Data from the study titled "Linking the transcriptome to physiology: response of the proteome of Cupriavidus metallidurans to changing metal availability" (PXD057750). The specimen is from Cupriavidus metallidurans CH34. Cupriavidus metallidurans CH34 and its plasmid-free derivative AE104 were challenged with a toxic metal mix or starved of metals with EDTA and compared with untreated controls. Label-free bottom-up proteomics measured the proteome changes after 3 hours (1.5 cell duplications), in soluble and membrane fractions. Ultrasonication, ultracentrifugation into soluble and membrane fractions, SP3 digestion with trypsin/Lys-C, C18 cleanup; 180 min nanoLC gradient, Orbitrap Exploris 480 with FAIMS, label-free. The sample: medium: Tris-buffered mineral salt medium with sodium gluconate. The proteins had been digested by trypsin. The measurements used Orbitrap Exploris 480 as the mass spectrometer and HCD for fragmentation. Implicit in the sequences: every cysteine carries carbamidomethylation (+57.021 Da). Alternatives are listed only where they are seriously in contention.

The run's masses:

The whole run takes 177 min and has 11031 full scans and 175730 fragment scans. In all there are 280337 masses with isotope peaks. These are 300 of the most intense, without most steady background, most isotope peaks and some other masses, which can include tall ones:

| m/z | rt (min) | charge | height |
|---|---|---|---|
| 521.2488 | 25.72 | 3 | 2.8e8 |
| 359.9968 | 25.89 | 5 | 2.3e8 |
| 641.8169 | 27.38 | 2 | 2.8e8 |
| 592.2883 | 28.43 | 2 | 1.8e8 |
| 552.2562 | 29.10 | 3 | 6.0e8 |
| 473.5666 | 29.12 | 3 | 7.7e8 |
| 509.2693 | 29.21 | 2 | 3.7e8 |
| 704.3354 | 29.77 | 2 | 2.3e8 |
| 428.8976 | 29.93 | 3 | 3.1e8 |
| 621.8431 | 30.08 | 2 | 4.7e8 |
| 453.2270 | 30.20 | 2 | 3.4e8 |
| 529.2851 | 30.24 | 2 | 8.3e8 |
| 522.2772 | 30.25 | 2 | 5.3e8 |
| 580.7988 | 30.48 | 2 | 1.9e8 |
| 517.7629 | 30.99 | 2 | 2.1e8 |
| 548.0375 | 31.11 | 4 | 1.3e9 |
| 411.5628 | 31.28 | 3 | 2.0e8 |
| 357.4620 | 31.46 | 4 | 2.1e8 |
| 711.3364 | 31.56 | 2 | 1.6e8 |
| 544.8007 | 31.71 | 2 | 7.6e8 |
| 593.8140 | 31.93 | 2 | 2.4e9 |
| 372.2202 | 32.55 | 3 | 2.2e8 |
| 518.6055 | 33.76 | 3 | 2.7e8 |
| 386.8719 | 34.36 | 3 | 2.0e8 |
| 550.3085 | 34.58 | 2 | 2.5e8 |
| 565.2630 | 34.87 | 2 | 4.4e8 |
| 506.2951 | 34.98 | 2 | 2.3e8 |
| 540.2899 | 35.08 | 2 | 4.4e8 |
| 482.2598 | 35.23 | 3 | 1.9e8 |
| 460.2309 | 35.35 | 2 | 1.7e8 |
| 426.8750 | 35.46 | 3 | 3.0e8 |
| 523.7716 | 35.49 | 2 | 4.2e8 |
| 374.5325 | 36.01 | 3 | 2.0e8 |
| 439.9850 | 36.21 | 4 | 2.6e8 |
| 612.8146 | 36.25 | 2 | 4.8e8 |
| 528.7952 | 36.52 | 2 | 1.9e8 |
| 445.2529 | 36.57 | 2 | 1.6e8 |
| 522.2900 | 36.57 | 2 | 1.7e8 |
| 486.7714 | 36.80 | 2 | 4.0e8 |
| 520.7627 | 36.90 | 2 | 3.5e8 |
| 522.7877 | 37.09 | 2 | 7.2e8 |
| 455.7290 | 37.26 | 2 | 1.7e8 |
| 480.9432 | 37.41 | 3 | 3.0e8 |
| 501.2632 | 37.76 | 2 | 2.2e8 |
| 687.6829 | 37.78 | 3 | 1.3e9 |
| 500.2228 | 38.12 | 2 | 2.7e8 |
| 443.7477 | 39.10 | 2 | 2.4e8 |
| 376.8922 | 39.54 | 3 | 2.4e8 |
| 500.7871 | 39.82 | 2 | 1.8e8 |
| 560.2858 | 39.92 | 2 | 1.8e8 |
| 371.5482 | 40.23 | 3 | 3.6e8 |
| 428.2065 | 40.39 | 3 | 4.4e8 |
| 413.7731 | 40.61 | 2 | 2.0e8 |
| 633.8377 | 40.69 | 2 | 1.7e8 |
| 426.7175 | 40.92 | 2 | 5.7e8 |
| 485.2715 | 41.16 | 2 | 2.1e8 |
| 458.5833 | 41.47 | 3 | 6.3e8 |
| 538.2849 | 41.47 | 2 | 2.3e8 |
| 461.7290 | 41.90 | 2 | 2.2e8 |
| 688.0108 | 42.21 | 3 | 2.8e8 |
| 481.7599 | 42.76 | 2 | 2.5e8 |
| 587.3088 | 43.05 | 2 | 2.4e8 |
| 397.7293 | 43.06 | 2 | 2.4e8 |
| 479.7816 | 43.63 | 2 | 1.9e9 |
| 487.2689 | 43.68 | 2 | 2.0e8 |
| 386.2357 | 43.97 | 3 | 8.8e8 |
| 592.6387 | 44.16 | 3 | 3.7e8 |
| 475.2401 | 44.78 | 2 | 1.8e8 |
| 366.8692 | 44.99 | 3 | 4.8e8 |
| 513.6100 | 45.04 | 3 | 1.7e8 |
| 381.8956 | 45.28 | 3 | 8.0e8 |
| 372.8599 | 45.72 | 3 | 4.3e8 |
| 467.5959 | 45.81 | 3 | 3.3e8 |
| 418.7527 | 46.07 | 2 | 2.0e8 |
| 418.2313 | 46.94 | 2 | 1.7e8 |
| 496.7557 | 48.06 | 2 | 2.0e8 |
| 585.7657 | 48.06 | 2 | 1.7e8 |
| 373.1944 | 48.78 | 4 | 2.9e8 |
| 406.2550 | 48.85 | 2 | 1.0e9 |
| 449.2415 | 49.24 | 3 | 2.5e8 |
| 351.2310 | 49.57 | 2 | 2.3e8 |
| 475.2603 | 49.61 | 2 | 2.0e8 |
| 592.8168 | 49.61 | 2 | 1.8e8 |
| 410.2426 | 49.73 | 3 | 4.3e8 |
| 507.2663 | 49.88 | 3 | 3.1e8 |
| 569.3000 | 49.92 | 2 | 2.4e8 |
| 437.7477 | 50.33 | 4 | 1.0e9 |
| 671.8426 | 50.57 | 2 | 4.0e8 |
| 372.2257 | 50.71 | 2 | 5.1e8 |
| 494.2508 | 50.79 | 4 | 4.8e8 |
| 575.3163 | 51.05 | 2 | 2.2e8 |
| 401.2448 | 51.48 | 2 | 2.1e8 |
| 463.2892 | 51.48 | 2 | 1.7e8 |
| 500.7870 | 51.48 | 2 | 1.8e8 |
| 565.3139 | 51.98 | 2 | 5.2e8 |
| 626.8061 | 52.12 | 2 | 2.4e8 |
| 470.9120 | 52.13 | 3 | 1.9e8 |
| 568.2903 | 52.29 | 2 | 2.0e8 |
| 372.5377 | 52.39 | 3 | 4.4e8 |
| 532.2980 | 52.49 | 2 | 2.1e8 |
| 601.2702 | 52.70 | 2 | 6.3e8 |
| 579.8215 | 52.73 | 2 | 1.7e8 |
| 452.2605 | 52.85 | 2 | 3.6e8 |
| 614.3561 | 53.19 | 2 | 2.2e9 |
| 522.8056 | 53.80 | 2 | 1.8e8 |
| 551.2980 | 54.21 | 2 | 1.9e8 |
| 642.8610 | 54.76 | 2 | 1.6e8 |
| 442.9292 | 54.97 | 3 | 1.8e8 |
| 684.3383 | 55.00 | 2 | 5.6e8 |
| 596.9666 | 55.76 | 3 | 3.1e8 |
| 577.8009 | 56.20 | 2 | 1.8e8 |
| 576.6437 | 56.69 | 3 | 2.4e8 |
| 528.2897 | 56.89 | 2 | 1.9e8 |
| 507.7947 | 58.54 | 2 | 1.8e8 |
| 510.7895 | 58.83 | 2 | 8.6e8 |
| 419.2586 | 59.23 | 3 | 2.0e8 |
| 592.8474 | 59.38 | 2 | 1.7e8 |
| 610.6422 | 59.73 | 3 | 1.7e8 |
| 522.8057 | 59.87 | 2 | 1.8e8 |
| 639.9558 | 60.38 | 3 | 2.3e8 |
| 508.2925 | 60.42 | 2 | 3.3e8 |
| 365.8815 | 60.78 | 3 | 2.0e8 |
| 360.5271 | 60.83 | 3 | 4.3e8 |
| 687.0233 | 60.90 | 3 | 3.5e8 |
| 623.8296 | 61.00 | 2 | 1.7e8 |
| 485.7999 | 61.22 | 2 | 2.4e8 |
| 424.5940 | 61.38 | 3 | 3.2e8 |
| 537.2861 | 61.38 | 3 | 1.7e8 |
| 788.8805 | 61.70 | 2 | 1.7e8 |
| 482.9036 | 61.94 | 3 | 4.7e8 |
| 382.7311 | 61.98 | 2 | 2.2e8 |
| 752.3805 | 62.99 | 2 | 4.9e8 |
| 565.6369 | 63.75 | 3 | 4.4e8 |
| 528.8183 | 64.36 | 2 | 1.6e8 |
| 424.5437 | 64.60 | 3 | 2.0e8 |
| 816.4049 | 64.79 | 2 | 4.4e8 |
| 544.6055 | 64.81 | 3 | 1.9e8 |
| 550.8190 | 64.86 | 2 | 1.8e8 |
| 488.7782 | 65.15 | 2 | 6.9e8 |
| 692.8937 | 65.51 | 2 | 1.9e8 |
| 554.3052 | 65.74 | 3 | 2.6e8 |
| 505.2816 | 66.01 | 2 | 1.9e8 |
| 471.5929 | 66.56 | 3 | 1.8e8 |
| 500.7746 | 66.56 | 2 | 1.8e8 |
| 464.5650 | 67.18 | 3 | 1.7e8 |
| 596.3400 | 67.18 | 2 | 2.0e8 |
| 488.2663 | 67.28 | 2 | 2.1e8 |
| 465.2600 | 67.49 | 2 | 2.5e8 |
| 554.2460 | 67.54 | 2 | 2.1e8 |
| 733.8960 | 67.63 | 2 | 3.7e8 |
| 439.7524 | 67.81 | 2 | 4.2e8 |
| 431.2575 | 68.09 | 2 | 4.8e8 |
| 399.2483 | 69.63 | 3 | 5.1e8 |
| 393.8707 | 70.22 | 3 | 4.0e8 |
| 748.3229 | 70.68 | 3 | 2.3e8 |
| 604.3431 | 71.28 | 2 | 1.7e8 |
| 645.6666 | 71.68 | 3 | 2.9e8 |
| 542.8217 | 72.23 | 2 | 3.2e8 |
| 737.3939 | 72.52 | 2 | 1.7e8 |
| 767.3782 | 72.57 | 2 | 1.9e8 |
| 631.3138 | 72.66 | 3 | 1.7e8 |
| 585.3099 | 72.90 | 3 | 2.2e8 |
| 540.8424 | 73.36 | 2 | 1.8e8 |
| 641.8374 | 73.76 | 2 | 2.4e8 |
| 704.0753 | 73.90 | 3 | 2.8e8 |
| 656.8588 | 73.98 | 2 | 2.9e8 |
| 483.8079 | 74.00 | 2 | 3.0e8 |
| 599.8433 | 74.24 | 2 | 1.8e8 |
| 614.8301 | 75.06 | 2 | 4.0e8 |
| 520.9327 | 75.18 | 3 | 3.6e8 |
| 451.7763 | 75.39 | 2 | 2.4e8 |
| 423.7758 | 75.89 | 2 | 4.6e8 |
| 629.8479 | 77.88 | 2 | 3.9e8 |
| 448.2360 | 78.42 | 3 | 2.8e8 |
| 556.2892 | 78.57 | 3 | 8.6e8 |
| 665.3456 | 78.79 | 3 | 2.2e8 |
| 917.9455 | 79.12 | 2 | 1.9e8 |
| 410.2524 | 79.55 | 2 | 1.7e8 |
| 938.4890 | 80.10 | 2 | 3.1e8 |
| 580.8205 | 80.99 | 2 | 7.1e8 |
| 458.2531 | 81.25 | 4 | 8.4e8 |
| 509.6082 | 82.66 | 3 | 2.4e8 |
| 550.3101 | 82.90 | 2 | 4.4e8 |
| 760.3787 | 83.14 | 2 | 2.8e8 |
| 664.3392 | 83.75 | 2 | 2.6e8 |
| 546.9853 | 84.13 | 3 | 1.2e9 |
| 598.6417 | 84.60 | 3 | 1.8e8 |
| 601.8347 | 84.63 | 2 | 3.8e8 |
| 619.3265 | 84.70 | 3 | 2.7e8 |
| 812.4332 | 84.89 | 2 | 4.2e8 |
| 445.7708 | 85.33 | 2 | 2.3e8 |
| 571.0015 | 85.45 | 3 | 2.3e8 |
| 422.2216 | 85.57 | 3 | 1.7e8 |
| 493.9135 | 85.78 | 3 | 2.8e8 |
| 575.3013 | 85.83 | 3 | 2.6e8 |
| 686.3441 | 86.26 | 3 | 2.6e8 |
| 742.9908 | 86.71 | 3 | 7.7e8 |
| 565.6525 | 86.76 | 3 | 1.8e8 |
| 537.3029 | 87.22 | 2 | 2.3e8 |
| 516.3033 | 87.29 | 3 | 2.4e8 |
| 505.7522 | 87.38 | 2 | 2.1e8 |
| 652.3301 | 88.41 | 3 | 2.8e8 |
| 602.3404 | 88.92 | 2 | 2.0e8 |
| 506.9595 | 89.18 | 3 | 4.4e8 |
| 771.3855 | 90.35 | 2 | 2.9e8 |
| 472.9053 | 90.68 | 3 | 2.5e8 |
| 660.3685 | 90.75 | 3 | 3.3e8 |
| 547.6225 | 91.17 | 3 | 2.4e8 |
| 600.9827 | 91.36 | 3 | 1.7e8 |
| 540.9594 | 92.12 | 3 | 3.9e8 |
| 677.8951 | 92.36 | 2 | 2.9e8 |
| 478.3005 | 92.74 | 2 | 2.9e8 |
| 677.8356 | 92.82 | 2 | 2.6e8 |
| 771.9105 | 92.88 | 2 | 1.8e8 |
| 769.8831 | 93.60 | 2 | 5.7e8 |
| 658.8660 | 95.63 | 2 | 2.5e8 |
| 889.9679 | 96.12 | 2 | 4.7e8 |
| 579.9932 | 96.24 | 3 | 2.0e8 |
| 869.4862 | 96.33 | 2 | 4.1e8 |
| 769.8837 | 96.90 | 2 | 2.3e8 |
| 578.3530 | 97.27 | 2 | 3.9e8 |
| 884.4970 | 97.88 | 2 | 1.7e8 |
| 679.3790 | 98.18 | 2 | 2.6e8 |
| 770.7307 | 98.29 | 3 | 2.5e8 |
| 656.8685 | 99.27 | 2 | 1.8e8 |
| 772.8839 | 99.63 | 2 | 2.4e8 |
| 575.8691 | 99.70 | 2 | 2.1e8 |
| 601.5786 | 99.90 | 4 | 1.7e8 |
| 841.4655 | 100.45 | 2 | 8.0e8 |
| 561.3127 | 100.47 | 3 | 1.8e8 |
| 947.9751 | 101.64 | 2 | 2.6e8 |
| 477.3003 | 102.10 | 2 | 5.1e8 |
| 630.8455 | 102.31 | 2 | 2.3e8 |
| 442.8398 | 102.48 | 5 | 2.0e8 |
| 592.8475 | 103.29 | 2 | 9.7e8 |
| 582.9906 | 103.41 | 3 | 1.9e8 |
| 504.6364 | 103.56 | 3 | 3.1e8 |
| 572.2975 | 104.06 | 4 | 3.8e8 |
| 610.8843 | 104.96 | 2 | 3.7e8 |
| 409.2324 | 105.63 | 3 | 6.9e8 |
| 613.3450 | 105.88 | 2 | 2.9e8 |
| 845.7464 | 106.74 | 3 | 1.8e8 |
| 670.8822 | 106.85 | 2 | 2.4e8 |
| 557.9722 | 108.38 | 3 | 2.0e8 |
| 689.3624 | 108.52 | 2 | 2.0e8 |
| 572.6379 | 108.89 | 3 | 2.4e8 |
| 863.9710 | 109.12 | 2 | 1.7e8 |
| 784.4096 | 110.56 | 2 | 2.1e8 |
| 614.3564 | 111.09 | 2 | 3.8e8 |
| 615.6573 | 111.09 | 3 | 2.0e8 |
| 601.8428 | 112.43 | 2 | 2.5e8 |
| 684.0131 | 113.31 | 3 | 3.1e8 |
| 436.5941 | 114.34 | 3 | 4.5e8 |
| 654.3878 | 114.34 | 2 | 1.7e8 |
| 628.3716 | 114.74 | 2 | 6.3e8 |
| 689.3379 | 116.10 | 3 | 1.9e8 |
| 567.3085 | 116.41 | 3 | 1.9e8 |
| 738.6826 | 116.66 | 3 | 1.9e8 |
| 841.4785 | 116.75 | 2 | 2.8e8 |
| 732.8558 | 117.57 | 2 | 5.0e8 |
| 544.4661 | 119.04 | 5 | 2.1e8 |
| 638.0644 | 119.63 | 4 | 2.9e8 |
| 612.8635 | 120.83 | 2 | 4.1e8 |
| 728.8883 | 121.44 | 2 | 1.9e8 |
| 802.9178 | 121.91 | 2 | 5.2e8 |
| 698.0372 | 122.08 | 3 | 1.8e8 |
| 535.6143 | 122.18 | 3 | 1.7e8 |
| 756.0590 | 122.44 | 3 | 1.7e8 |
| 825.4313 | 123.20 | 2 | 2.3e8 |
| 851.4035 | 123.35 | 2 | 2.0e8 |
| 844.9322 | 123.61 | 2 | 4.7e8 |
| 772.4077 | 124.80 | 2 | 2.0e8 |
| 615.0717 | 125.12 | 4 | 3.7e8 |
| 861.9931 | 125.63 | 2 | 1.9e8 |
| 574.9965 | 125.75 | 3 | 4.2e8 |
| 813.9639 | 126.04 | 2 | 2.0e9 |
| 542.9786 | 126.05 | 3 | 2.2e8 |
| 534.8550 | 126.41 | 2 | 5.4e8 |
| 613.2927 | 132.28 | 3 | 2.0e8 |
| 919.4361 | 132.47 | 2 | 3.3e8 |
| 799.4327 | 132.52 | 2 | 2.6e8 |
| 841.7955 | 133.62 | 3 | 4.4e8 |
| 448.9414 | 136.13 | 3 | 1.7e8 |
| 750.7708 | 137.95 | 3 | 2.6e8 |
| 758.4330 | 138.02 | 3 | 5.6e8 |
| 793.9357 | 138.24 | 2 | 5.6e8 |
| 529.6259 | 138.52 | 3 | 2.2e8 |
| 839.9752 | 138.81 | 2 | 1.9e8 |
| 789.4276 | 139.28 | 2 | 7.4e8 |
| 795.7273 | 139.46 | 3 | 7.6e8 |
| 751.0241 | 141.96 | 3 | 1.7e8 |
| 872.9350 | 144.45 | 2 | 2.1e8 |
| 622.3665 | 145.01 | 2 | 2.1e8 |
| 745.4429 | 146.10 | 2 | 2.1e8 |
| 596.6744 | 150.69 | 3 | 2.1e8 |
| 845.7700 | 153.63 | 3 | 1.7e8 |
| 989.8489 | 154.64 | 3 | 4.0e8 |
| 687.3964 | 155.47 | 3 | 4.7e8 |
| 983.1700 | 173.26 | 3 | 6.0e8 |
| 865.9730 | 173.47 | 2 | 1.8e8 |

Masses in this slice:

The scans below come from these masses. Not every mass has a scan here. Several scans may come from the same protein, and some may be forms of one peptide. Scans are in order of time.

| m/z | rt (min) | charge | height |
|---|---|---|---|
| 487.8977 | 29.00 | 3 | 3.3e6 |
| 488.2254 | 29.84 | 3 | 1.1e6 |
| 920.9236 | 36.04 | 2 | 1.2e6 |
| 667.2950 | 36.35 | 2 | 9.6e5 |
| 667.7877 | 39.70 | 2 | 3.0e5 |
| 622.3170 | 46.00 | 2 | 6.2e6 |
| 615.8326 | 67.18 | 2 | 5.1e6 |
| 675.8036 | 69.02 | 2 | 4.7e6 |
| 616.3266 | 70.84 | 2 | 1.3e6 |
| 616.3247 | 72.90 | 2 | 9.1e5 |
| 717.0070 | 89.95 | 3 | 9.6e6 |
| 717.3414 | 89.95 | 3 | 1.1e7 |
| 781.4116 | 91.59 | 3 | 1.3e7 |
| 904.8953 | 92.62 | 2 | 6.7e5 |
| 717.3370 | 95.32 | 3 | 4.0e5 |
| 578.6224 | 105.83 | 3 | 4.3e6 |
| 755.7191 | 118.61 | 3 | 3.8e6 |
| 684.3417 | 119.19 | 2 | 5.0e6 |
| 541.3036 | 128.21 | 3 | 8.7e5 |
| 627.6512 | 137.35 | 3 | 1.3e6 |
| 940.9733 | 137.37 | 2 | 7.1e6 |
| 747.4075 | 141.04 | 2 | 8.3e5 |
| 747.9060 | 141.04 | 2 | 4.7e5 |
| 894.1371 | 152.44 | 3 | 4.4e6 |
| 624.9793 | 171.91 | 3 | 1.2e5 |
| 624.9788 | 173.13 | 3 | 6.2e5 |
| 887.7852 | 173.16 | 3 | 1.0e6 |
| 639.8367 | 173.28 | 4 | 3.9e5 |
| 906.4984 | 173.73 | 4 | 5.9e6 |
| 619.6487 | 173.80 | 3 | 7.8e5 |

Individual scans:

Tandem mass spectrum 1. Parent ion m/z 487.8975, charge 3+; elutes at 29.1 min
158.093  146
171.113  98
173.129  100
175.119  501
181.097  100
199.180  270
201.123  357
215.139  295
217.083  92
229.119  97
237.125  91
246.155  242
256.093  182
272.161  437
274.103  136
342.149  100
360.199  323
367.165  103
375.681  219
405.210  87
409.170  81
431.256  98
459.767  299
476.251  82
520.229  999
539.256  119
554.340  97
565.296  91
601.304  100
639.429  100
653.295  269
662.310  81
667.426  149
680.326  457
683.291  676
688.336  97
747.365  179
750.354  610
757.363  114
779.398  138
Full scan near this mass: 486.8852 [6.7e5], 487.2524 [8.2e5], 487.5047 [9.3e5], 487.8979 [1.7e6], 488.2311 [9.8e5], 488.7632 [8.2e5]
Matches:
1) KTYTADVYCNAR | 0.99
Marked peaks:
175.119	y1
246.155	y2
360.199	y3
520.229	y4
683.291	y5
342.149	y5++
565.296	b5
680.326	b6
779.398	b7
158.093	y1-NH3
476.251	b4-H2O
662.310	b6-H2O

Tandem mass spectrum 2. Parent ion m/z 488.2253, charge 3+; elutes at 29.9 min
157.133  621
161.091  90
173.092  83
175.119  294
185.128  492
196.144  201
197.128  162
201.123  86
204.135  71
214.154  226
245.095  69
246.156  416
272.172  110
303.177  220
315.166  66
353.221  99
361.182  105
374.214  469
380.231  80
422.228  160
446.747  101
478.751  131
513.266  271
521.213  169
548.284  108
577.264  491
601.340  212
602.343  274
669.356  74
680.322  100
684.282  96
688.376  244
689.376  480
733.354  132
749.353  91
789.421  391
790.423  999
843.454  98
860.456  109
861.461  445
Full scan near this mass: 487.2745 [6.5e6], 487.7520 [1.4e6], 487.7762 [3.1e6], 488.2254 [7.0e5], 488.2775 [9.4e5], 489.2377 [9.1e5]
Relative to scan 1, the neutral mass is about 0.98 Da heavier. The peaks in common include scan 1's b6, y1 and y2. Moved by the same mass: that scan's y3 to 361.182, y4 to 521.213, y5 to 684.282.
Matches:
1) KTYTADVYCN[Deamidated]AR | 0.85
Marked peaks:
175.119	y1
246.156	y2
361.182	y3
521.213	y4
684.282	y5
680.322	b6

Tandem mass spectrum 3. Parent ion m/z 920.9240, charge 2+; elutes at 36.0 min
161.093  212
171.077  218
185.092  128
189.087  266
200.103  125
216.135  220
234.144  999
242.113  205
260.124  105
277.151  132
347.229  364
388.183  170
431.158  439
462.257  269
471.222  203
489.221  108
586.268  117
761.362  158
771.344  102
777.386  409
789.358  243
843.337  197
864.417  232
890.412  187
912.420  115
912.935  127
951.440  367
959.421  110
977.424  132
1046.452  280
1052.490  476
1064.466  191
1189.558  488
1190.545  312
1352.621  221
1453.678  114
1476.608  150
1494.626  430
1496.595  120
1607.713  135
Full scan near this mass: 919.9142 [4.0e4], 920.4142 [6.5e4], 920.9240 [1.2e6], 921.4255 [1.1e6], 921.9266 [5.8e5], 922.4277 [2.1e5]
Matches:
1) TSAQTYHTSSPSMDISK | 0.99
Marked peaks:
234.144	y2
347.229	y3
462.257	y4
777.386	y7
864.417	y8
951.440	y9
1052.490	y10
1189.558	y11
1352.621	y12
1453.678	y13
189.087	b2
260.124	b3
388.183	b4
489.221	b5
789.358	b7
890.412	b8
977.424	b9
1064.466	b10
1494.626	b14
1607.713	b15
216.135	y2-H2O
586.268	y11-H2O++
171.077	b2-H2O
242.113	b3-H2O
471.222	b5-H2O
771.344	b7-H2O
959.421	b9-H2O
1046.452	b10-H2O
1476.608	b14-H2O
161.093	a2
761.362	a7
912.420	p-NH3++
185.092	SP internal
200.103	AQ internal
431.158	PSMD internal

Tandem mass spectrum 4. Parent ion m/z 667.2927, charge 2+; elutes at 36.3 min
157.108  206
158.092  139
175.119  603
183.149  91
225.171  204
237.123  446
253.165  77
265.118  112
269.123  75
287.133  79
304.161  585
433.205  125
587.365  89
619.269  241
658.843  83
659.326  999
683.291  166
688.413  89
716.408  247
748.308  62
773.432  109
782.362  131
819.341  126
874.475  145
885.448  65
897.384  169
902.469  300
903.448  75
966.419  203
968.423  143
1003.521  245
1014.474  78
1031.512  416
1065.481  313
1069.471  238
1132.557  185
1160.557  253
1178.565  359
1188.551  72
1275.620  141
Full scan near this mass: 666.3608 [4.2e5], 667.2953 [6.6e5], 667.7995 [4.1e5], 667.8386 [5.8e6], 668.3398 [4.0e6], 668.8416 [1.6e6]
Matches:
1) TYTADVYCNAR | 0.99
Marked peaks:
175.119	y1
683.291	y5
782.362	y6
897.384	y7
968.423	y8
1069.471	y9
265.118	b2
157.108	y1-H2O
158.092	y1-NH3
237.123	a2

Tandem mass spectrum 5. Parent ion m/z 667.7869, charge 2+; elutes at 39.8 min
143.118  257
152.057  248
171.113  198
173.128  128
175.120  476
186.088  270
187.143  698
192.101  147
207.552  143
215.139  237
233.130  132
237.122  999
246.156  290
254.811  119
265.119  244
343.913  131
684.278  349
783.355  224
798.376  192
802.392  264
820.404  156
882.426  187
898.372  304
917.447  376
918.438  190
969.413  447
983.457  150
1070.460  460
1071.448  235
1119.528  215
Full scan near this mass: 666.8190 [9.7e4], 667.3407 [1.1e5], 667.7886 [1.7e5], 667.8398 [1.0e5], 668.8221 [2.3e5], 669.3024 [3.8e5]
Against scan 4, this peptide measures about 0.99 Da heavier. The peaks in common include scan 4's b2 and y1. Moved by the same mass: scan 4's y5 to 684.278, y6 to 783.355, y7 to 898.372, y8 to 969.413, y9 to 1070.460.
Matches:
1) TYTADVYCN[Deamidated]AR | 0.98
Marked peaks:
175.120	y1
246.156	y2
684.278	y5
783.355	y6
898.372	y7
969.413	y8
1070.460	y9
265.119	b2
237.122	a2

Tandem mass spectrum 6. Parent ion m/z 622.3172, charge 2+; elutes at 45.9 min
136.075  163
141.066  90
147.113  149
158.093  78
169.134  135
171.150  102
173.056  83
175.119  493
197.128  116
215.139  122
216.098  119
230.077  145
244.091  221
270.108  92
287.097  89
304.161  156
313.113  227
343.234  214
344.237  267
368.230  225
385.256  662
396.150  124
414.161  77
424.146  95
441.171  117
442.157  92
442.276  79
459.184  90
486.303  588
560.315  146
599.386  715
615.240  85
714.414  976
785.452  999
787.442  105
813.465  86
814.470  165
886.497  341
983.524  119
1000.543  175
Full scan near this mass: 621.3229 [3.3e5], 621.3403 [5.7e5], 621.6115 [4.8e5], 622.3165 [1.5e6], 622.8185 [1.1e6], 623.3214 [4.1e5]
Matches:
1) AGDNTADITPLR | 0.99
Marked peaks:
175.119	y1
385.256	y3
486.303	y4
599.386	y5
714.414	y6
785.452	y7
886.497	y8
1000.543	y9
244.091	b3
459.184	b5
158.093	y1-NH3
368.230	y3-NH3
983.524	y9-NH3
441.171	b5-H2O
442.157	b5-NH3
216.098	a3
173.056	GD internal
197.128	IT-H2O internal
215.139	IT internal
230.077	DN internal
287.097	GDN internal

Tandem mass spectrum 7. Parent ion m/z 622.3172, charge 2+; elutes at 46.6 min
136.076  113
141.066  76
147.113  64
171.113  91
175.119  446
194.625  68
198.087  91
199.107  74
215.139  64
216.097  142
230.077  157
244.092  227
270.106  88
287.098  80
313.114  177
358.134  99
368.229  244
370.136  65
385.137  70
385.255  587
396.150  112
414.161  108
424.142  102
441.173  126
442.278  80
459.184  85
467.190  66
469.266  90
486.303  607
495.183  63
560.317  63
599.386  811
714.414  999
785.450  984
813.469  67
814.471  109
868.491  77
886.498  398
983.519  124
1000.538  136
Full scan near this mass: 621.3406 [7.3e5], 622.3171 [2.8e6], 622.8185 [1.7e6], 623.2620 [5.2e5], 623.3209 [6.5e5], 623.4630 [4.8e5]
Same precursor as scan 6. Shared peaks include scan 6's y1, y3, y4, y5, y6, y7, y8 and y9.
Matches:
1) AGDNTADITPLR | 0.99
Marked peaks:
175.119	y1
385.255	y3
486.303	y4
599.386	y5
714.414	y6
785.450	y7
886.498	y8
1000.538	y9
244.092	b3
358.134	b4
459.184	b5
368.229	y3-NH3
868.491	y8-H2O
983.519	y9-NH3
441.173	b5-H2O
216.097	a3
171.113	TP-CO internal
199.107	TP internal
215.139	IT internal
230.077	DN internal
287.098	GDN internal

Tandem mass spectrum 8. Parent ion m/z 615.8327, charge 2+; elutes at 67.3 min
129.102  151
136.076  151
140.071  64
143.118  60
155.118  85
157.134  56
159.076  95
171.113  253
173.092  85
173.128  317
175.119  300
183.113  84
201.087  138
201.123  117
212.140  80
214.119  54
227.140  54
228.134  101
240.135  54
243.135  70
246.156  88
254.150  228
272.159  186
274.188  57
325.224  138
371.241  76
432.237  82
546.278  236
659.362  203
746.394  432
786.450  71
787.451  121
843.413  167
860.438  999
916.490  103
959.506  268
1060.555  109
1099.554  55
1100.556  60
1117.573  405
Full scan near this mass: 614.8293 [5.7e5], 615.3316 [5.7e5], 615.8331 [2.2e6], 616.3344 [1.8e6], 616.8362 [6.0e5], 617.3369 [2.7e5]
Matches:
1) IGTVNSINWAR | 0.99
Marked peaks:
175.119	y1
246.156	y2
432.237	y3
546.278	y4
659.362	y5
746.394	y6
860.438	y7
959.506	y8
1060.555	y9
1117.573	y10
171.113	b2
272.159	b3
843.413	y7-NH3
1099.554	y10-H2O
1100.556	y10-NH3
254.150	b3-H2O
143.118	a2
159.076	GT internal
173.128	TV-CO internal
183.113	TV-H2O internal
201.123	TV internal
214.119	VN internal
228.134	IN internal

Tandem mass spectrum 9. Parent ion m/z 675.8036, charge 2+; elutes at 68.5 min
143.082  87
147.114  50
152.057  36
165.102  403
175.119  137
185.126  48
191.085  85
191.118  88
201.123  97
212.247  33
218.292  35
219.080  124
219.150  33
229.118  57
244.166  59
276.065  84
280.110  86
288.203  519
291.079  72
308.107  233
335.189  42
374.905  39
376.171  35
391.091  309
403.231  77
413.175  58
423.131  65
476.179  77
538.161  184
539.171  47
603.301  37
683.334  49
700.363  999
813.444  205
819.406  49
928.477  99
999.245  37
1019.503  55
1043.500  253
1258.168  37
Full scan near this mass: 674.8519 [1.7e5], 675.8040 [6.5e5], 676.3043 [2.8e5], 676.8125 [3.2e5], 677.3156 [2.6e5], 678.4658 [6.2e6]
Matches:
1) FCDDIPAEDLR | 0.99
Marked peaks:
175.119	y1
288.203	y2
403.231	y3
700.363	y6
813.444	y7
928.477	y8
1043.500	y9
308.107	b2
423.131	b3
538.161	b4
683.334	y6-NH3
280.110	a2
201.123	DI-CO internal
229.118	DI internal
276.065	CD internal
391.091	CDD internal

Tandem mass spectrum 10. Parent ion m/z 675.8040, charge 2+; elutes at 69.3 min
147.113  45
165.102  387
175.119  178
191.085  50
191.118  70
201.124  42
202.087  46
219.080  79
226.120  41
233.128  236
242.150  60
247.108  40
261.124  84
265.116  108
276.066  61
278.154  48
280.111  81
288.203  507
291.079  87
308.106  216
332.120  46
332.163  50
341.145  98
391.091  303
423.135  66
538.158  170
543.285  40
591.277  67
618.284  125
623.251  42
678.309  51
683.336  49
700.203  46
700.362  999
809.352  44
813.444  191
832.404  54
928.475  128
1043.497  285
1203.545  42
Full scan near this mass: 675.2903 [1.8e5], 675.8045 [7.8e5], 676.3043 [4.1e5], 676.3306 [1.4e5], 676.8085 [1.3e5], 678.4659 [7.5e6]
The same precursor as scan 9. The peaks in common include scan 9's b3, b4, y1, y2, y6, y7, y8 and y9.
Matches:
1) FCDDIPAEDLR | 0.99
Marked peaks:
175.119	y1
288.203	y2
700.362	y6
813.444	y7
928.475	y8
1043.497	y9
1203.545	y10
308.106	b2
423.135	b3
538.158	b4
683.336	y6-NH3
280.111	a2
276.066	CD internal
391.091	CDD internal

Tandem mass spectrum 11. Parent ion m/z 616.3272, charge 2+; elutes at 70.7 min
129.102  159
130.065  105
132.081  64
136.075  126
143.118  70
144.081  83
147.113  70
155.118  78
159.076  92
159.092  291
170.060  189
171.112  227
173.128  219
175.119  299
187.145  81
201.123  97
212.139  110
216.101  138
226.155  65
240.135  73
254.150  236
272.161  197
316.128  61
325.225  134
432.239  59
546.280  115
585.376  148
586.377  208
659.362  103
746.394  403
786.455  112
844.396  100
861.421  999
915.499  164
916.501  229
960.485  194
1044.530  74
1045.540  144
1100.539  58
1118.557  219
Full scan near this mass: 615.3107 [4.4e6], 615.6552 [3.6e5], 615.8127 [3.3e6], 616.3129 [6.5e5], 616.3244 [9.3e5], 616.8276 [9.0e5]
Relative to scan 8, the neutral mass is about 0.99 Da heavier. The peaks in common include scan 8's b2, b3, y1, y3, y4, y5 and y6. Shifted by that mass: that scan's y7 to 861.421, y8 to 960.485, y10 to 1118.557.
Matches:
1) IGTVN[Deamidated]SINWAR | 0.99
Marked peaks:
175.119	y1
432.239	y3
546.280	y4
659.362	y5
746.394	y6
861.421	y7
960.485	y8
1118.557	y10
171.112	b2
272.161	b3
844.396	y7-NH3
1100.539	y10-H2O
254.150	b3-H2O
143.118	a2
159.076	GT internal
173.128	TV-CO internal
201.123	TV internal
159.092	immonium W

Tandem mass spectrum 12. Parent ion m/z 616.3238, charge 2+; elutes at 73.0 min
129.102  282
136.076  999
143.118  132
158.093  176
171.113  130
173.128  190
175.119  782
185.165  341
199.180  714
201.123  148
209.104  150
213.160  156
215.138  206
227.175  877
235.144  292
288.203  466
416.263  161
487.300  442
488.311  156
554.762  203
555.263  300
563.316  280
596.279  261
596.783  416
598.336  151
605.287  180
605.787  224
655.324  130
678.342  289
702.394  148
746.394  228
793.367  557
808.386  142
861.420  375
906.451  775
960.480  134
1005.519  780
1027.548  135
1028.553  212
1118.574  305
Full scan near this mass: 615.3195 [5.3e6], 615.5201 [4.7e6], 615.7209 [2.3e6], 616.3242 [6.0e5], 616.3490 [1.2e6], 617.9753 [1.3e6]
Same precursor as scan 11, but 2 min later. Shared peaks include scan 11's b2, y1, y6 and y7.
Matches:
1) IGTVN[Deamidated]SINWAR | 0.98
Marked peaks:
175.119	y1
746.394	y6
861.420	y7
171.113	b2
158.093	y1-NH3
143.118	a2

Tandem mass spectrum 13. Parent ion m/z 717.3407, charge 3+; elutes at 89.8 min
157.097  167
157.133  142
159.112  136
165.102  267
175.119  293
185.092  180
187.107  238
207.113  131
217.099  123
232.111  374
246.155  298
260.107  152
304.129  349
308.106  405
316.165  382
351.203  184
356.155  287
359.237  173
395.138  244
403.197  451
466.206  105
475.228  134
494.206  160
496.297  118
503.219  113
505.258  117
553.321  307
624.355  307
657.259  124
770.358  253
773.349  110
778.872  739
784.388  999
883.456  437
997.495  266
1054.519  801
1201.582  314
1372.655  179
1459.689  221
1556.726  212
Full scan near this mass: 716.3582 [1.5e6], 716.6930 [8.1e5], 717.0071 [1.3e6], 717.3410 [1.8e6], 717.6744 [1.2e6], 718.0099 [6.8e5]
Matches:
1) VSFCVPSGNFGNVCAGHIAR via the M+1 peak | 0.99
Marked peaks:
175.119	y1
246.155	y2
359.237	y3
496.297	y4
553.321	y5
624.355	y6
784.388	y7
883.456	y8
997.495	y9
1054.519	y10
1201.582	y11
1372.655	y13
1459.689	y14
1556.726	y15
778.872	y15++
187.107	b2
494.206	b4
770.358	y15-NH3++
316.165	b3-H2O
159.112	a2
157.097	PS-CO internal
185.092	PS internal
232.111	CV-CO internal
260.107	CV internal
308.106	FC internal
356.155	PSGN internal
395.138	SFC internal

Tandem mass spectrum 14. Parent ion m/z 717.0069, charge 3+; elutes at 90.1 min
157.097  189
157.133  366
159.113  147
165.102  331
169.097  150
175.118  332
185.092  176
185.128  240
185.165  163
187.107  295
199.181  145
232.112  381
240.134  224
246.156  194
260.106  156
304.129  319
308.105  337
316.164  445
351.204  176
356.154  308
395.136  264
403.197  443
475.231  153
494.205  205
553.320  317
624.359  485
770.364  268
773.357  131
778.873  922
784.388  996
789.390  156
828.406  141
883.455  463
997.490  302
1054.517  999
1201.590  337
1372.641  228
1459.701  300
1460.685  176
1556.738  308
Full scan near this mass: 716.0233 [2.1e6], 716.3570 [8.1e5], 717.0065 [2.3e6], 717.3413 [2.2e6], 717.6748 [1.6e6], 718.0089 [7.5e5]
Matches:
1) VSFCVPSGNFGNVCAGHIAR | 0.99
Marked peaks:
175.118	y1
246.156	y2
553.320	y5
624.359	y6
784.388	y7
883.455	y8
997.490	y9
1054.517	y10
1201.590	y11
1372.641	y13
1556.738	y15
778.873	y15++
828.406	y16++
187.107	b2
494.205	b4
770.364	y15-NH3++
169.097	b2-H2O
316.164	b3-H2O
159.113	a2
157.097	PS-CO internal
157.133	IA-CO internal
185.092	PS internal
185.128	IA internal
232.112	CV-CO internal
260.106	CV internal
308.105	FC internal
356.154	PSGN internal
395.136	SFC internal

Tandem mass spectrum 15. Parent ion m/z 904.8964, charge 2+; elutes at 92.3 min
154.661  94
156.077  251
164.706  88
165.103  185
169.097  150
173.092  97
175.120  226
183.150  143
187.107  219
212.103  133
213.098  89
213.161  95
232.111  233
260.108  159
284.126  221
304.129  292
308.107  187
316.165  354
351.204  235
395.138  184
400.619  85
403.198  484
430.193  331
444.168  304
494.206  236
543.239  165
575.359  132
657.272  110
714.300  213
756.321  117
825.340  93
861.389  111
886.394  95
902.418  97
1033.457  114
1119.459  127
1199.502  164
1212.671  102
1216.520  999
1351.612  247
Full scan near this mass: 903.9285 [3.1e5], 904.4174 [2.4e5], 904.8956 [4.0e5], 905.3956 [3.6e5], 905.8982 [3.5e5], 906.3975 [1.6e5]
Compared with scan 14, this peptide measures about 340.22 Da lighter. Shared peaks include scan 14's b2 and b4. Moved by the same mass: scan 14's y5 to 213.098 (y2 here), y7 to 444.168 (y4 here), y8 to 543.239 (y5 here), y9 to 657.272 (y6 here), y10 to 714.300 (y7 here).
Matches:
1) VSFCVPSGNFGNVCAGH | 0.99
Marked peaks:
156.077	y1
213.098	y2
444.168	y4
543.239	y5
657.272	y6
714.300	y7
1119.459	y11
1216.520	y12
187.107	b2
494.206	b4
1199.502	y12-NH3
169.097	b2-H2O
316.165	b3-H2O
232.111	CV-CO internal
260.108	CV internal
308.107	FC internal
395.138	SFC internal

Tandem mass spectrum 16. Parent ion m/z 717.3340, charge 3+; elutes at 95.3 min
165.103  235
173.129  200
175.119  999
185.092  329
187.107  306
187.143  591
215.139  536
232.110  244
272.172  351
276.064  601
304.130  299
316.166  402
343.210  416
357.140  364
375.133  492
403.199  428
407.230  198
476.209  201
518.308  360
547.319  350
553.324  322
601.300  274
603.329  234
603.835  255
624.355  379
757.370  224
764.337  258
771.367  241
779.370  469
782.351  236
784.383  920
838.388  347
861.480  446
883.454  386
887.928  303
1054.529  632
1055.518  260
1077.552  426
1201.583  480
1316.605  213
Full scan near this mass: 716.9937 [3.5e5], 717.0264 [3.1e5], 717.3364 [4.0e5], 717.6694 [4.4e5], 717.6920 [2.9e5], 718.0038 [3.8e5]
Compared with scan 14, the neutral mass is about 0.98 Da heavier. Shared peaks include scan 14's b2, y1, y5, y6, y7, y8, y10 and y11. Moved by the same mass, divided by the ion's charge: that scan's y15++ to 779.370.
Matches:
1) VSFCVPSGN[Deamidated]FGNVCAGHIAR | 0.95
Marked peaks:
175.119	y1
553.324	y5
624.355	y6
784.383	y7
883.454	y8
1054.529	y10
1201.583	y11
601.300	y11++
1316.605	y12
779.370	y15++
187.107	b2
316.166	b3-H2O
357.140	PSGN[Deamidated] internal

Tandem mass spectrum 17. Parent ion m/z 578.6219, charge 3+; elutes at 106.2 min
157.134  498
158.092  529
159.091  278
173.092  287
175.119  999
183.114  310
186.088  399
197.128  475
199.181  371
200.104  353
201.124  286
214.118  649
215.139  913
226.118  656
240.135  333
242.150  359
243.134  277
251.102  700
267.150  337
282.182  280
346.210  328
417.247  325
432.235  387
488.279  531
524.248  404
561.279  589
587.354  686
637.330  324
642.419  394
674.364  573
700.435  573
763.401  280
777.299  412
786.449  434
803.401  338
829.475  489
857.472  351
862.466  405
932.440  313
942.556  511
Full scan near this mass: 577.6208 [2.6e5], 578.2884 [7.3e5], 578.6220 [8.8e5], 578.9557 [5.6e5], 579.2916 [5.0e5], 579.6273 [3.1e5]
Matches:
1) QYPQITAEELEAWR | 0.90
Marked peaks:
175.119	y1
432.235	y3
561.279	y4
674.364	y5
803.401	y6
932.440	y7
158.092	y1-NH3
159.091	immonium W

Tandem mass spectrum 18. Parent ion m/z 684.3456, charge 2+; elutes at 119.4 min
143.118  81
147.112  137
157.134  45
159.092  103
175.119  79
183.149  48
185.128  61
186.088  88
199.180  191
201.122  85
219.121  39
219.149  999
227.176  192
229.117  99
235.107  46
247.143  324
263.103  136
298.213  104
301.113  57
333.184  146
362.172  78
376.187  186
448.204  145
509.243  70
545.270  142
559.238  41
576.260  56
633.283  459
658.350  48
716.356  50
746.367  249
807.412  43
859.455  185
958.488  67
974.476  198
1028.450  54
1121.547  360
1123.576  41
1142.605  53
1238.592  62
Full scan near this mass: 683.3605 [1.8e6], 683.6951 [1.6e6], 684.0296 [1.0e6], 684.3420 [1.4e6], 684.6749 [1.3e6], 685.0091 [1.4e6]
Matches:
1) FVFDLLGQDADK | 0.99
Marked peaks:
147.112	y1
448.204	y4
576.260	y5
633.283	y6
746.367	y7
859.455	y8
974.476	y9
1121.547	y10
247.143	b2
509.243	b4
559.238	y5-NH3
219.149	a2
186.088	GQ internal
199.180	LL-CO internal
201.122	DL-CO internal
227.176	LL internal
229.117	DL internal
235.107	FD-CO internal
263.103	FD internal
301.113	GQD internal
362.172	VFD internal
376.187	FDL internal

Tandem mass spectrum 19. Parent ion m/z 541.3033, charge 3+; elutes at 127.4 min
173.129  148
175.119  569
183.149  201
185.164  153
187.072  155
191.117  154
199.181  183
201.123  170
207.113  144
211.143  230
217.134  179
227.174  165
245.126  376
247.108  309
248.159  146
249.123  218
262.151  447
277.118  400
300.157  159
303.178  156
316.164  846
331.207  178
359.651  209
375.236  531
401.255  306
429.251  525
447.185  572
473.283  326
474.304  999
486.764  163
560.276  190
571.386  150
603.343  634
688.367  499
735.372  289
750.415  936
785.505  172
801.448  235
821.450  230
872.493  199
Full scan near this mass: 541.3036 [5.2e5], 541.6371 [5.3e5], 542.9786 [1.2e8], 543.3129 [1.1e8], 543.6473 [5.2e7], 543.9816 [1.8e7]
Matches:
1) KLPYADLAFEVLSR | 0.99
Marked peaks:
175.119	y1
262.151	y2
375.236	y3
474.304	y4
603.343	y5
750.415	y6
821.450	y7
688.367	b6
801.448	b7
872.493	b8
245.126	y2-NH3
173.129	LS-CO internal
183.149	LP-CO internal
187.072	AD internal
201.123	LS internal
211.143	LP internal
249.123	FE-CO internal
277.118	FE internal
300.157	ADL internal
447.185	PYAD internal
560.276	PYADL internal

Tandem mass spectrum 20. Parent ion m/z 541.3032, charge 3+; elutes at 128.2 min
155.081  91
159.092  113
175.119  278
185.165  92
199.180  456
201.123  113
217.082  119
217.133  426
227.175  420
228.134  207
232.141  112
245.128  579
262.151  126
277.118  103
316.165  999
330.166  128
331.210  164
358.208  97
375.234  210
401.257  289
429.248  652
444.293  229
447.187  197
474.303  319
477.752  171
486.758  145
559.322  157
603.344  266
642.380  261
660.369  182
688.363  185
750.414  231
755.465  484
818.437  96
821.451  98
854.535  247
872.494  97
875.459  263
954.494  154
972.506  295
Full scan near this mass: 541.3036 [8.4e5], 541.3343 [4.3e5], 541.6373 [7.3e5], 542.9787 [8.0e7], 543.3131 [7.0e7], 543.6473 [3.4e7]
Same precursor as scan 19. The peaks in common include scan 19's b8, y1, y2, y3, y4, y5, y6 and y7.
Matches:
1) KLPYADLAFEVLSR | 0.99
Marked peaks:
175.119	y1
262.151	y2
375.234	y3
474.303	y4
603.344	y5
750.414	y6
821.451	y7
688.363	b6
872.494	b8
358.208	y3-NH3
660.369	a6
447.187	PYAD internal

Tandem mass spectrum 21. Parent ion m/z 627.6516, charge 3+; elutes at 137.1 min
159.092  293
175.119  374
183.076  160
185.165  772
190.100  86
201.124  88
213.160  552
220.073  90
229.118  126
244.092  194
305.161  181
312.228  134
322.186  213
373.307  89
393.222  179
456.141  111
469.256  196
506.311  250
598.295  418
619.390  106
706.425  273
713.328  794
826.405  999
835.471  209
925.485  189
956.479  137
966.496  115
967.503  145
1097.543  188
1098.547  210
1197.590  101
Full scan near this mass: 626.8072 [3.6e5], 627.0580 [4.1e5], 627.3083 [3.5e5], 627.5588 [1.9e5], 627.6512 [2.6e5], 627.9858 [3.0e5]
Matches:
1) LVVATNENDVLDEFFR | 0.99
Marked peaks:
175.119	y1
322.186	y2
469.256	y3
598.295	y4
713.328	y5
826.405	y6
925.485	y7
213.160	b2
312.228	b3
956.479	b9
305.161	y2-NH3
185.165	a2
201.124	LD-CO internal
229.118	LD internal
244.092	NE internal

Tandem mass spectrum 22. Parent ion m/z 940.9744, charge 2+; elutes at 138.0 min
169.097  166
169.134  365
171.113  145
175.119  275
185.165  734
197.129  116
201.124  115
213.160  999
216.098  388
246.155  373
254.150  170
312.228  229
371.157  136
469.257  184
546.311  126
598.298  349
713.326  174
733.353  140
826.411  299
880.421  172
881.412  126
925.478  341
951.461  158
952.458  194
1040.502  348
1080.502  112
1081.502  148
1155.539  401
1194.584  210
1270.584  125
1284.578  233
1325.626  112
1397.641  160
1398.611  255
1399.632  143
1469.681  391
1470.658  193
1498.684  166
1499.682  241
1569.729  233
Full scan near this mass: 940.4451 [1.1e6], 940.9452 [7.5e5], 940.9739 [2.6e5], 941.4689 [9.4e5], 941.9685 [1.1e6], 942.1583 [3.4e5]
The same neutral mass as scan 21, in a different charge state. Shared peaks include that scan's b2, b3, y1, y3, y4, y5, y6 and y7.
Matches:
1) LVVATNENDVLDEFFR | 0.99
Marked peaks:
175.119	y1
469.257	y3
598.298	y4
713.326	y5
826.411	y6
925.478	y7
1040.502	y8
1397.641	y11
1498.684	y12
1569.729	y13
213.160	b2
312.228	b3
185.165	a2
171.113	VA internal
216.098	TN internal
1499.682	y12 13C

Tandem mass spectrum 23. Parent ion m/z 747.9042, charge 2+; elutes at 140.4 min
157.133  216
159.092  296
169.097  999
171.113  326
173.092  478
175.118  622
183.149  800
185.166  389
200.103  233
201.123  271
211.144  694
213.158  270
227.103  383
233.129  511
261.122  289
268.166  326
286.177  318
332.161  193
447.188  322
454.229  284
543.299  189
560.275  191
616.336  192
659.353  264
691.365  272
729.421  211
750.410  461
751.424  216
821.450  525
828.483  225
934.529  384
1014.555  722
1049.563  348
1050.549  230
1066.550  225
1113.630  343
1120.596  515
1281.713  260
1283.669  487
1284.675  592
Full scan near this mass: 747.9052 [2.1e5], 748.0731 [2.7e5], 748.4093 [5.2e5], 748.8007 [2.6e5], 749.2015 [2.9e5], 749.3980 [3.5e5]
Matches:
1) LPYADLAFEVLSR via the M+1 peak | 0.99
Marked peaks:
175.118	y1
750.410	y6
821.450	y7
934.529	y8
1049.563	y9
1120.596	y10
1283.669	y11
211.144	b2
560.275	b5
183.149	a2
332.161	PYA internal
447.188	PYAD internal
1284.675	y11 13C

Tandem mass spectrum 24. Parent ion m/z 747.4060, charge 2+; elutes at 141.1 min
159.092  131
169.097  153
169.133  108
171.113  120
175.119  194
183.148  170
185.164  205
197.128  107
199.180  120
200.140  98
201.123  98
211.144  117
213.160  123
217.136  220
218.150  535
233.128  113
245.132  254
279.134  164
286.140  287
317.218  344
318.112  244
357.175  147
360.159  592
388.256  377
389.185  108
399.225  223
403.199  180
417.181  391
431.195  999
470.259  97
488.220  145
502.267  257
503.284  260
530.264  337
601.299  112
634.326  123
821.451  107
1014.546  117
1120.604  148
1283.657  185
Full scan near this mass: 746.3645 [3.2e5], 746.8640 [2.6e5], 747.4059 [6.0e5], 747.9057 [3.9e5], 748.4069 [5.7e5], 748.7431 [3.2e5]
Matches:
1) LPYADLAFEVLSR | 0.65
Marked peaks:
175.119	y1
821.451	y7
1120.604	y10
1283.657	y11
211.144	b2
183.148	a2

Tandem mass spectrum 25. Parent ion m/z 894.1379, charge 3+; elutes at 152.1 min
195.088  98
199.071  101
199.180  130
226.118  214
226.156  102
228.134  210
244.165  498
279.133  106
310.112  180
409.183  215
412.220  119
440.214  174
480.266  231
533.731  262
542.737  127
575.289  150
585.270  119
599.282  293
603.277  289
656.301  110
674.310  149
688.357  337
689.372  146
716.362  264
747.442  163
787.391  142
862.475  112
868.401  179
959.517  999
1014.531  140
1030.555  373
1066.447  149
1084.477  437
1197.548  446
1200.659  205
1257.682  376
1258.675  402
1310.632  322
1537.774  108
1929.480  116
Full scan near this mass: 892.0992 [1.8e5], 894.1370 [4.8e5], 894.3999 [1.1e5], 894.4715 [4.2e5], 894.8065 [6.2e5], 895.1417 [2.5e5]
Matches:
1) GHDVPQSFSEILLGGLAPDGGLYLPK | 0.99
Marked peaks:
244.165	y2
747.442	y7
862.475	y8
959.517	y9
480.266	y9++
1030.555	y10
1200.659	y12
1257.682	y13
195.088	b2
310.112	b3
409.183	b4
868.401	b8
1084.477	b10
542.737	b10++
1197.548	b11
599.282	b11++
1310.632	b12
1537.774	b15
226.156	y2-H2O
1066.447	b10-H2O
533.731	b10-H2O++
226.118	PQ internal
228.134	LGG internal
412.220	VPQS internal
440.214	DVPQ internal
603.277	PDGGLY internal
1258.675	y13 13C

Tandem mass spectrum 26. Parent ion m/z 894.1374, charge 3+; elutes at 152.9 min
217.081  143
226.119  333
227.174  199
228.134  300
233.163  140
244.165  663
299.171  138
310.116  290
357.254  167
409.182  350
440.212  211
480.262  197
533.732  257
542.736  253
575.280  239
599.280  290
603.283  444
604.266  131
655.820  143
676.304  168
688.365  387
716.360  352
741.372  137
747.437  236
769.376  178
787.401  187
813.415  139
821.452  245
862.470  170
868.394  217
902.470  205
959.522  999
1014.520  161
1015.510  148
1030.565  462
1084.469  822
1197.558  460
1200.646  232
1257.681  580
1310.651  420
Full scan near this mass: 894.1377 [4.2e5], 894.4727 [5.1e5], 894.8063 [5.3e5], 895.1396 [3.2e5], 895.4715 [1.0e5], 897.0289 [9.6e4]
The same precursor as scan 25. The peaks in common include scan 25's y2, y7, y8, y9, y9++, y10, y12 and y13.
Matches:
1) GHDVPQSFSEILLGGLAPDGGLYLPK | 0.99
Marked peaks:
244.165	y2
357.254	y3
747.437	y7
862.470	y8
959.522	y9
480.262	y9++
1030.565	y10
1200.646	y12
1257.681	y13
310.116	b3
409.182	b4
868.394	b8
1084.469	b10
542.736	b10++
1197.558	b11
599.280	b11++
1310.651	b12
655.820	b12++
769.376	b15++
533.732	b10-H2O++
1015.510	b21-H2O++
217.081	SE internal
226.119	PQ internal
227.174	IL internal
228.134	LGG internal
299.171	GGLA internal
440.212	DVPQ internal

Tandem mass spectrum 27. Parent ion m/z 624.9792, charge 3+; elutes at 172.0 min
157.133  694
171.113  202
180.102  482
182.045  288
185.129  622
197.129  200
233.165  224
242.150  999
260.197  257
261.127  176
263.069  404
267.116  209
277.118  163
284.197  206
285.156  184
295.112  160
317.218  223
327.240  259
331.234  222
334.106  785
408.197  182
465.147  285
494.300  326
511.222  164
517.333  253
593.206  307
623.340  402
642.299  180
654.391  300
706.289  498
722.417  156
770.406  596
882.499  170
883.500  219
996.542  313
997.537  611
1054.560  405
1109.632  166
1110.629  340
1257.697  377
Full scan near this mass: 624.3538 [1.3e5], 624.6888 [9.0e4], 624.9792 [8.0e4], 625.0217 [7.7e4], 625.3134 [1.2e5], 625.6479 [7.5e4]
Matches:
1) DM[Oxidation]AMQLLGNLFEYALK | 0.99
Marked peaks:
260.197	y2
331.234	y3
494.300	y4
623.340	y5
770.406	y6
883.500	y7
997.537	y8
1054.560	y9
263.069	b2
334.106	b3
465.147	b4
593.206	b5
706.289	b6
171.113	LG internal
277.118	FE internal
284.197	LLG internal
285.156	LGN internal
511.222	FEYA internal
Probable second peptide in the scan: IAGLLM[Oxidation]FINDIHSLGLK (3+, m/z 624.35): b2 185.129, b3 242.150, y3 317.218, y5 517.333, y6 654.391, y8 882.499, y9 996.542, y10 1109.632

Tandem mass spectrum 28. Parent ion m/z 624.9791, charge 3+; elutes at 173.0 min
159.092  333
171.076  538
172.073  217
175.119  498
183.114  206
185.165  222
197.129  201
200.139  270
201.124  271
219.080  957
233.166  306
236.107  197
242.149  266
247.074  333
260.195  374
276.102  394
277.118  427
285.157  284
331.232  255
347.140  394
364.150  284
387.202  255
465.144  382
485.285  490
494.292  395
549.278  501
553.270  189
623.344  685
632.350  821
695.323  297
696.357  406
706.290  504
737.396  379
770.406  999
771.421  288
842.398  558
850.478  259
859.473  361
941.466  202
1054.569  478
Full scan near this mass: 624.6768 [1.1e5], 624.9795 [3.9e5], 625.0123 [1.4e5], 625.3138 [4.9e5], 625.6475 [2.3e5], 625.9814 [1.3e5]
Same precursor as scan 27. A modification may sit on another residue here, which would move the fragments between the two sites. Shared peaks include that scan's b4, b6, y2, y3, y4, y5, y6 and y9.
Matches:
1) DMAM[Oxidation]QLLGNLFEYALK | 0.95
Marked peaks:
260.195	y2
331.232	y3
494.292	y4
623.344	y5
770.406	y6
1054.569	y9
247.074	b2
465.144	b4
706.290	b6
632.350	y11-NH3++
219.080	a2
285.157	LGN internal
347.140	AM[Oxidation]Q internal
364.150	EYA internal

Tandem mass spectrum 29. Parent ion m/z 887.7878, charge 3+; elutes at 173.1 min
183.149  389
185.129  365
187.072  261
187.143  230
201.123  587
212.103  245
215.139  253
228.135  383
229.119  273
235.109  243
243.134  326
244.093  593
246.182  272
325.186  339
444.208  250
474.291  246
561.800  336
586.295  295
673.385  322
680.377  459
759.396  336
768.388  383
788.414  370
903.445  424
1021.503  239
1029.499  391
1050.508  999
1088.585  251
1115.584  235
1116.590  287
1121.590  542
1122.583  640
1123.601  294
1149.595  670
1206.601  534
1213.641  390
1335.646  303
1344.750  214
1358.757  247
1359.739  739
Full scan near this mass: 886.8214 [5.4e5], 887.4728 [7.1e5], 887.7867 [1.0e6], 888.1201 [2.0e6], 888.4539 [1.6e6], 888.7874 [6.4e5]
Matches:
1) SLQDPNIFNIAIEGVFDDAQDIVK | 0.99
Marked peaks:
246.182	y2
474.291	y4
673.385	y6
788.414	y7
903.445	y8
1050.508	y9
1206.601	y11
1335.646	y12
201.123	b2
444.208	b4
768.388	b7
1029.499	b9
185.129	IA internal
187.072	EG internal
212.103	PN internal
215.139	IE-CO internal
228.135	NI internal
229.119	DI internal
243.134	IE internal
244.093	QD internal
325.186	PNI internal
586.295	PNIFN internal

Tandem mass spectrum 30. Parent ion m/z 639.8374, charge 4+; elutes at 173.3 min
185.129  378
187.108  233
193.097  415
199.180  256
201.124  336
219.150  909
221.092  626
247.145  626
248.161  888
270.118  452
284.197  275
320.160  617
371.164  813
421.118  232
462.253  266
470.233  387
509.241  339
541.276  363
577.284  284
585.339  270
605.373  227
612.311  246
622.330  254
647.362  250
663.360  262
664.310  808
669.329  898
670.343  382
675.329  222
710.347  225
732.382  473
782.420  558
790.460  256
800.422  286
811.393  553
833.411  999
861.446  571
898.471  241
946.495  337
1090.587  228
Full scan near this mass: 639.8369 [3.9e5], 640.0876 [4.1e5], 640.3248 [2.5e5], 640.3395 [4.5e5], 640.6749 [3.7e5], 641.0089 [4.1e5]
Matches:
1) FVFDLLGQDADKLVALFSDVDTK | 0.90
Marked peaks:
248.161	y2
462.253	y4
577.284	y5
664.310	y6
811.393	y7
247.145	b2
509.241	b4
622.330	b5
675.329	b12++
219.150	a2
284.197	LLG internal

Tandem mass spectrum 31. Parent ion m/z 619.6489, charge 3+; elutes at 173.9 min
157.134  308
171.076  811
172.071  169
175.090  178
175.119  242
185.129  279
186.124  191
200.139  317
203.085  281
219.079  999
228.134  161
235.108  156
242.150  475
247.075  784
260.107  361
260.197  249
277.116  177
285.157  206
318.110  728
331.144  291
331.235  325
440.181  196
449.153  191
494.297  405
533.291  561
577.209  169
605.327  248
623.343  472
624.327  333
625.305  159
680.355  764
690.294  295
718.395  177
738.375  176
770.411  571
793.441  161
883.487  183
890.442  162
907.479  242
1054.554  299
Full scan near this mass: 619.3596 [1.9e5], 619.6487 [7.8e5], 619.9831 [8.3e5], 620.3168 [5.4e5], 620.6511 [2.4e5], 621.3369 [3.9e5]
Against scan 28, this peptide measures about 15.99 Da lighter. Recurring here: that scan's b2, y2, y3, y4, y5, y6 and y9. Shifted by that mass: that scan's b4 to 449.153, b6 to 690.294.
Matches:
1) DMAMQLLGNLFEYALK | 0.99
Marked peaks:
260.197	y2
331.235	y3
494.297	y4
623.343	y5
770.411	y6
883.487	y7
1054.554	y9
247.075	b2
318.110	b3
449.153	b4
577.209	b5
690.294	b6
605.327	y5-H2O
219.079	a2
157.134	AL-CO internal
172.071	GN internal
175.090	MA-CO internal
185.129	AL internal
200.139	NL-CO internal
203.085	MA internal
228.134	NL internal
235.108	YA internal
242.150	QL internal
260.107	MQ internal
277.116	FE internal
285.157	LGN internal
331.144	AMQ internal
440.181	FEY internal

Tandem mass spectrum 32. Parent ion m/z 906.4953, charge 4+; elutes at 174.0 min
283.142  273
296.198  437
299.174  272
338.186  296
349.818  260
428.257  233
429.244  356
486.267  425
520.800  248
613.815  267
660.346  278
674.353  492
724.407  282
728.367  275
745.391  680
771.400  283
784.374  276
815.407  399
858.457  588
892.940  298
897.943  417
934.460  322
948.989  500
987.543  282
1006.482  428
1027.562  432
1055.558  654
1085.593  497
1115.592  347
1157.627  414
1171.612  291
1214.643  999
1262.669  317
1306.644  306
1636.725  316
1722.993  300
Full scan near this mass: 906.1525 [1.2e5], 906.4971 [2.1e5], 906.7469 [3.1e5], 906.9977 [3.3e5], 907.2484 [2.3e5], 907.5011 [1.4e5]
Matches:
1) IGTVNSINWARVVAQVVYYFKGWLLATSGPGQK | 0.60
Marked peaks:
429.244	y4
486.267	y5
674.353	y7
745.391	y8
858.457	y9
1157.627	y11
1214.643	y12
728.367	y8-NH3
948.989	y17-H2O++
283.142	PGQ internal

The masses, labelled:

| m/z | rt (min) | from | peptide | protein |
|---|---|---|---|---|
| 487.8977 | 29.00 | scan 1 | KTYTADVYCNAR | thrC |
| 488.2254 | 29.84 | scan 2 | KTYTADVYCN[Deamidated]AR | thrC |
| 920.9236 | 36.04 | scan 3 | TSAQTYHTSSPSMDISK | thrC |
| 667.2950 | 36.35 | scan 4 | TYTADVYCNAR | thrC |
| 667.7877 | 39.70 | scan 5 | TYTADVYCN[Deamidated]AR | thrC |
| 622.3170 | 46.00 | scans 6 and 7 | AGDNTADITPLR | thrC |
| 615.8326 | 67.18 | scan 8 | IGTVNSINWAR | thrC |
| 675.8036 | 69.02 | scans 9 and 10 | FCDDIPAEDLR | thrC |
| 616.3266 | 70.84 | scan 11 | IGTVN[Deamidated]SINWAR | thrC |
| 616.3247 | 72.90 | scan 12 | IGTVN[Deamidated]SINWAR | thrC |
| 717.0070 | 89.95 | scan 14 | VSFCVPSGNFGNVCAGHIAR | thrC |
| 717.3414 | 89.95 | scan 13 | VSFCVPSGNFGNVCAGHIAR via the M+1 peak | thrC |
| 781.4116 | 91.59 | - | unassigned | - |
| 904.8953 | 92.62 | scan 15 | VSFCVPSGNFGNVCAGH | thrC |
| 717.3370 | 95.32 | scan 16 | VSFCVPSGN[Deamidated]FGNVCAGHIAR | thrC |
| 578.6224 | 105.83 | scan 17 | QYPQITAEELEAWR | thrC |
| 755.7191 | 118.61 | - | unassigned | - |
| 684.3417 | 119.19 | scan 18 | FVFDLLGQDADK | thrC |
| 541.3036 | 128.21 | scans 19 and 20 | KLPYADLAFEVLSR | thrC |
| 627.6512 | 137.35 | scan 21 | LVVATNENDVLDEFFR | thrC |
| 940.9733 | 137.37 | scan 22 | LVVATNENDVLDEFFR | thrC |
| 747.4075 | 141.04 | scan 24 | LPYADLAFEVLSR (uncertain) | thrC, if the peptide is right |
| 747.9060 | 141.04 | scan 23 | LPYADLAFEVLSR via the M+1 peak | thrC |
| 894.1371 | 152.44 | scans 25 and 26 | GHDVPQSFSEILLGGLAPDGGLYLPK | thrC |
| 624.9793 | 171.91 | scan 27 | DM[Oxidation]AMQLLGNLFEYALK | thrC |
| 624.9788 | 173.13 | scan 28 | DMAM[Oxidation]QLLGNLFEYALK | thrC |
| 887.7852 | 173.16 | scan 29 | SLQDPNIFNIAIEGVFDDAQDIVK | thrC |
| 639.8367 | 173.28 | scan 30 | FVFDLLGQDADKLVALFSDVDTK | thrC |
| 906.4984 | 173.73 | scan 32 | IGTVNSINWARVVAQVVYYFKGWLLATSGPGQK (uncertain) | thrC, if the peptide is right |
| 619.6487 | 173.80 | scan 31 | DMAMQLLGNLFEYALK | thrC |

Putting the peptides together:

- Scans 1, 2, 3, 4, 5, 6, 7, 8, 9, 10, 11, 12, 13, 14, 15, 16, 17, 18, 19, 20, 21, 22, 23, 25, 26, 27, 28, 29, 30 and 31: 17 peptides of Threonine synthase (thrC, Q1LLY2). These scans cover residues 8-72, 77-100, 125-140, 191-214, 228-238, 261-280, 289-304, 312-328 and 335-357 of its 481 residues. Scans 24 and 32 may belong here too.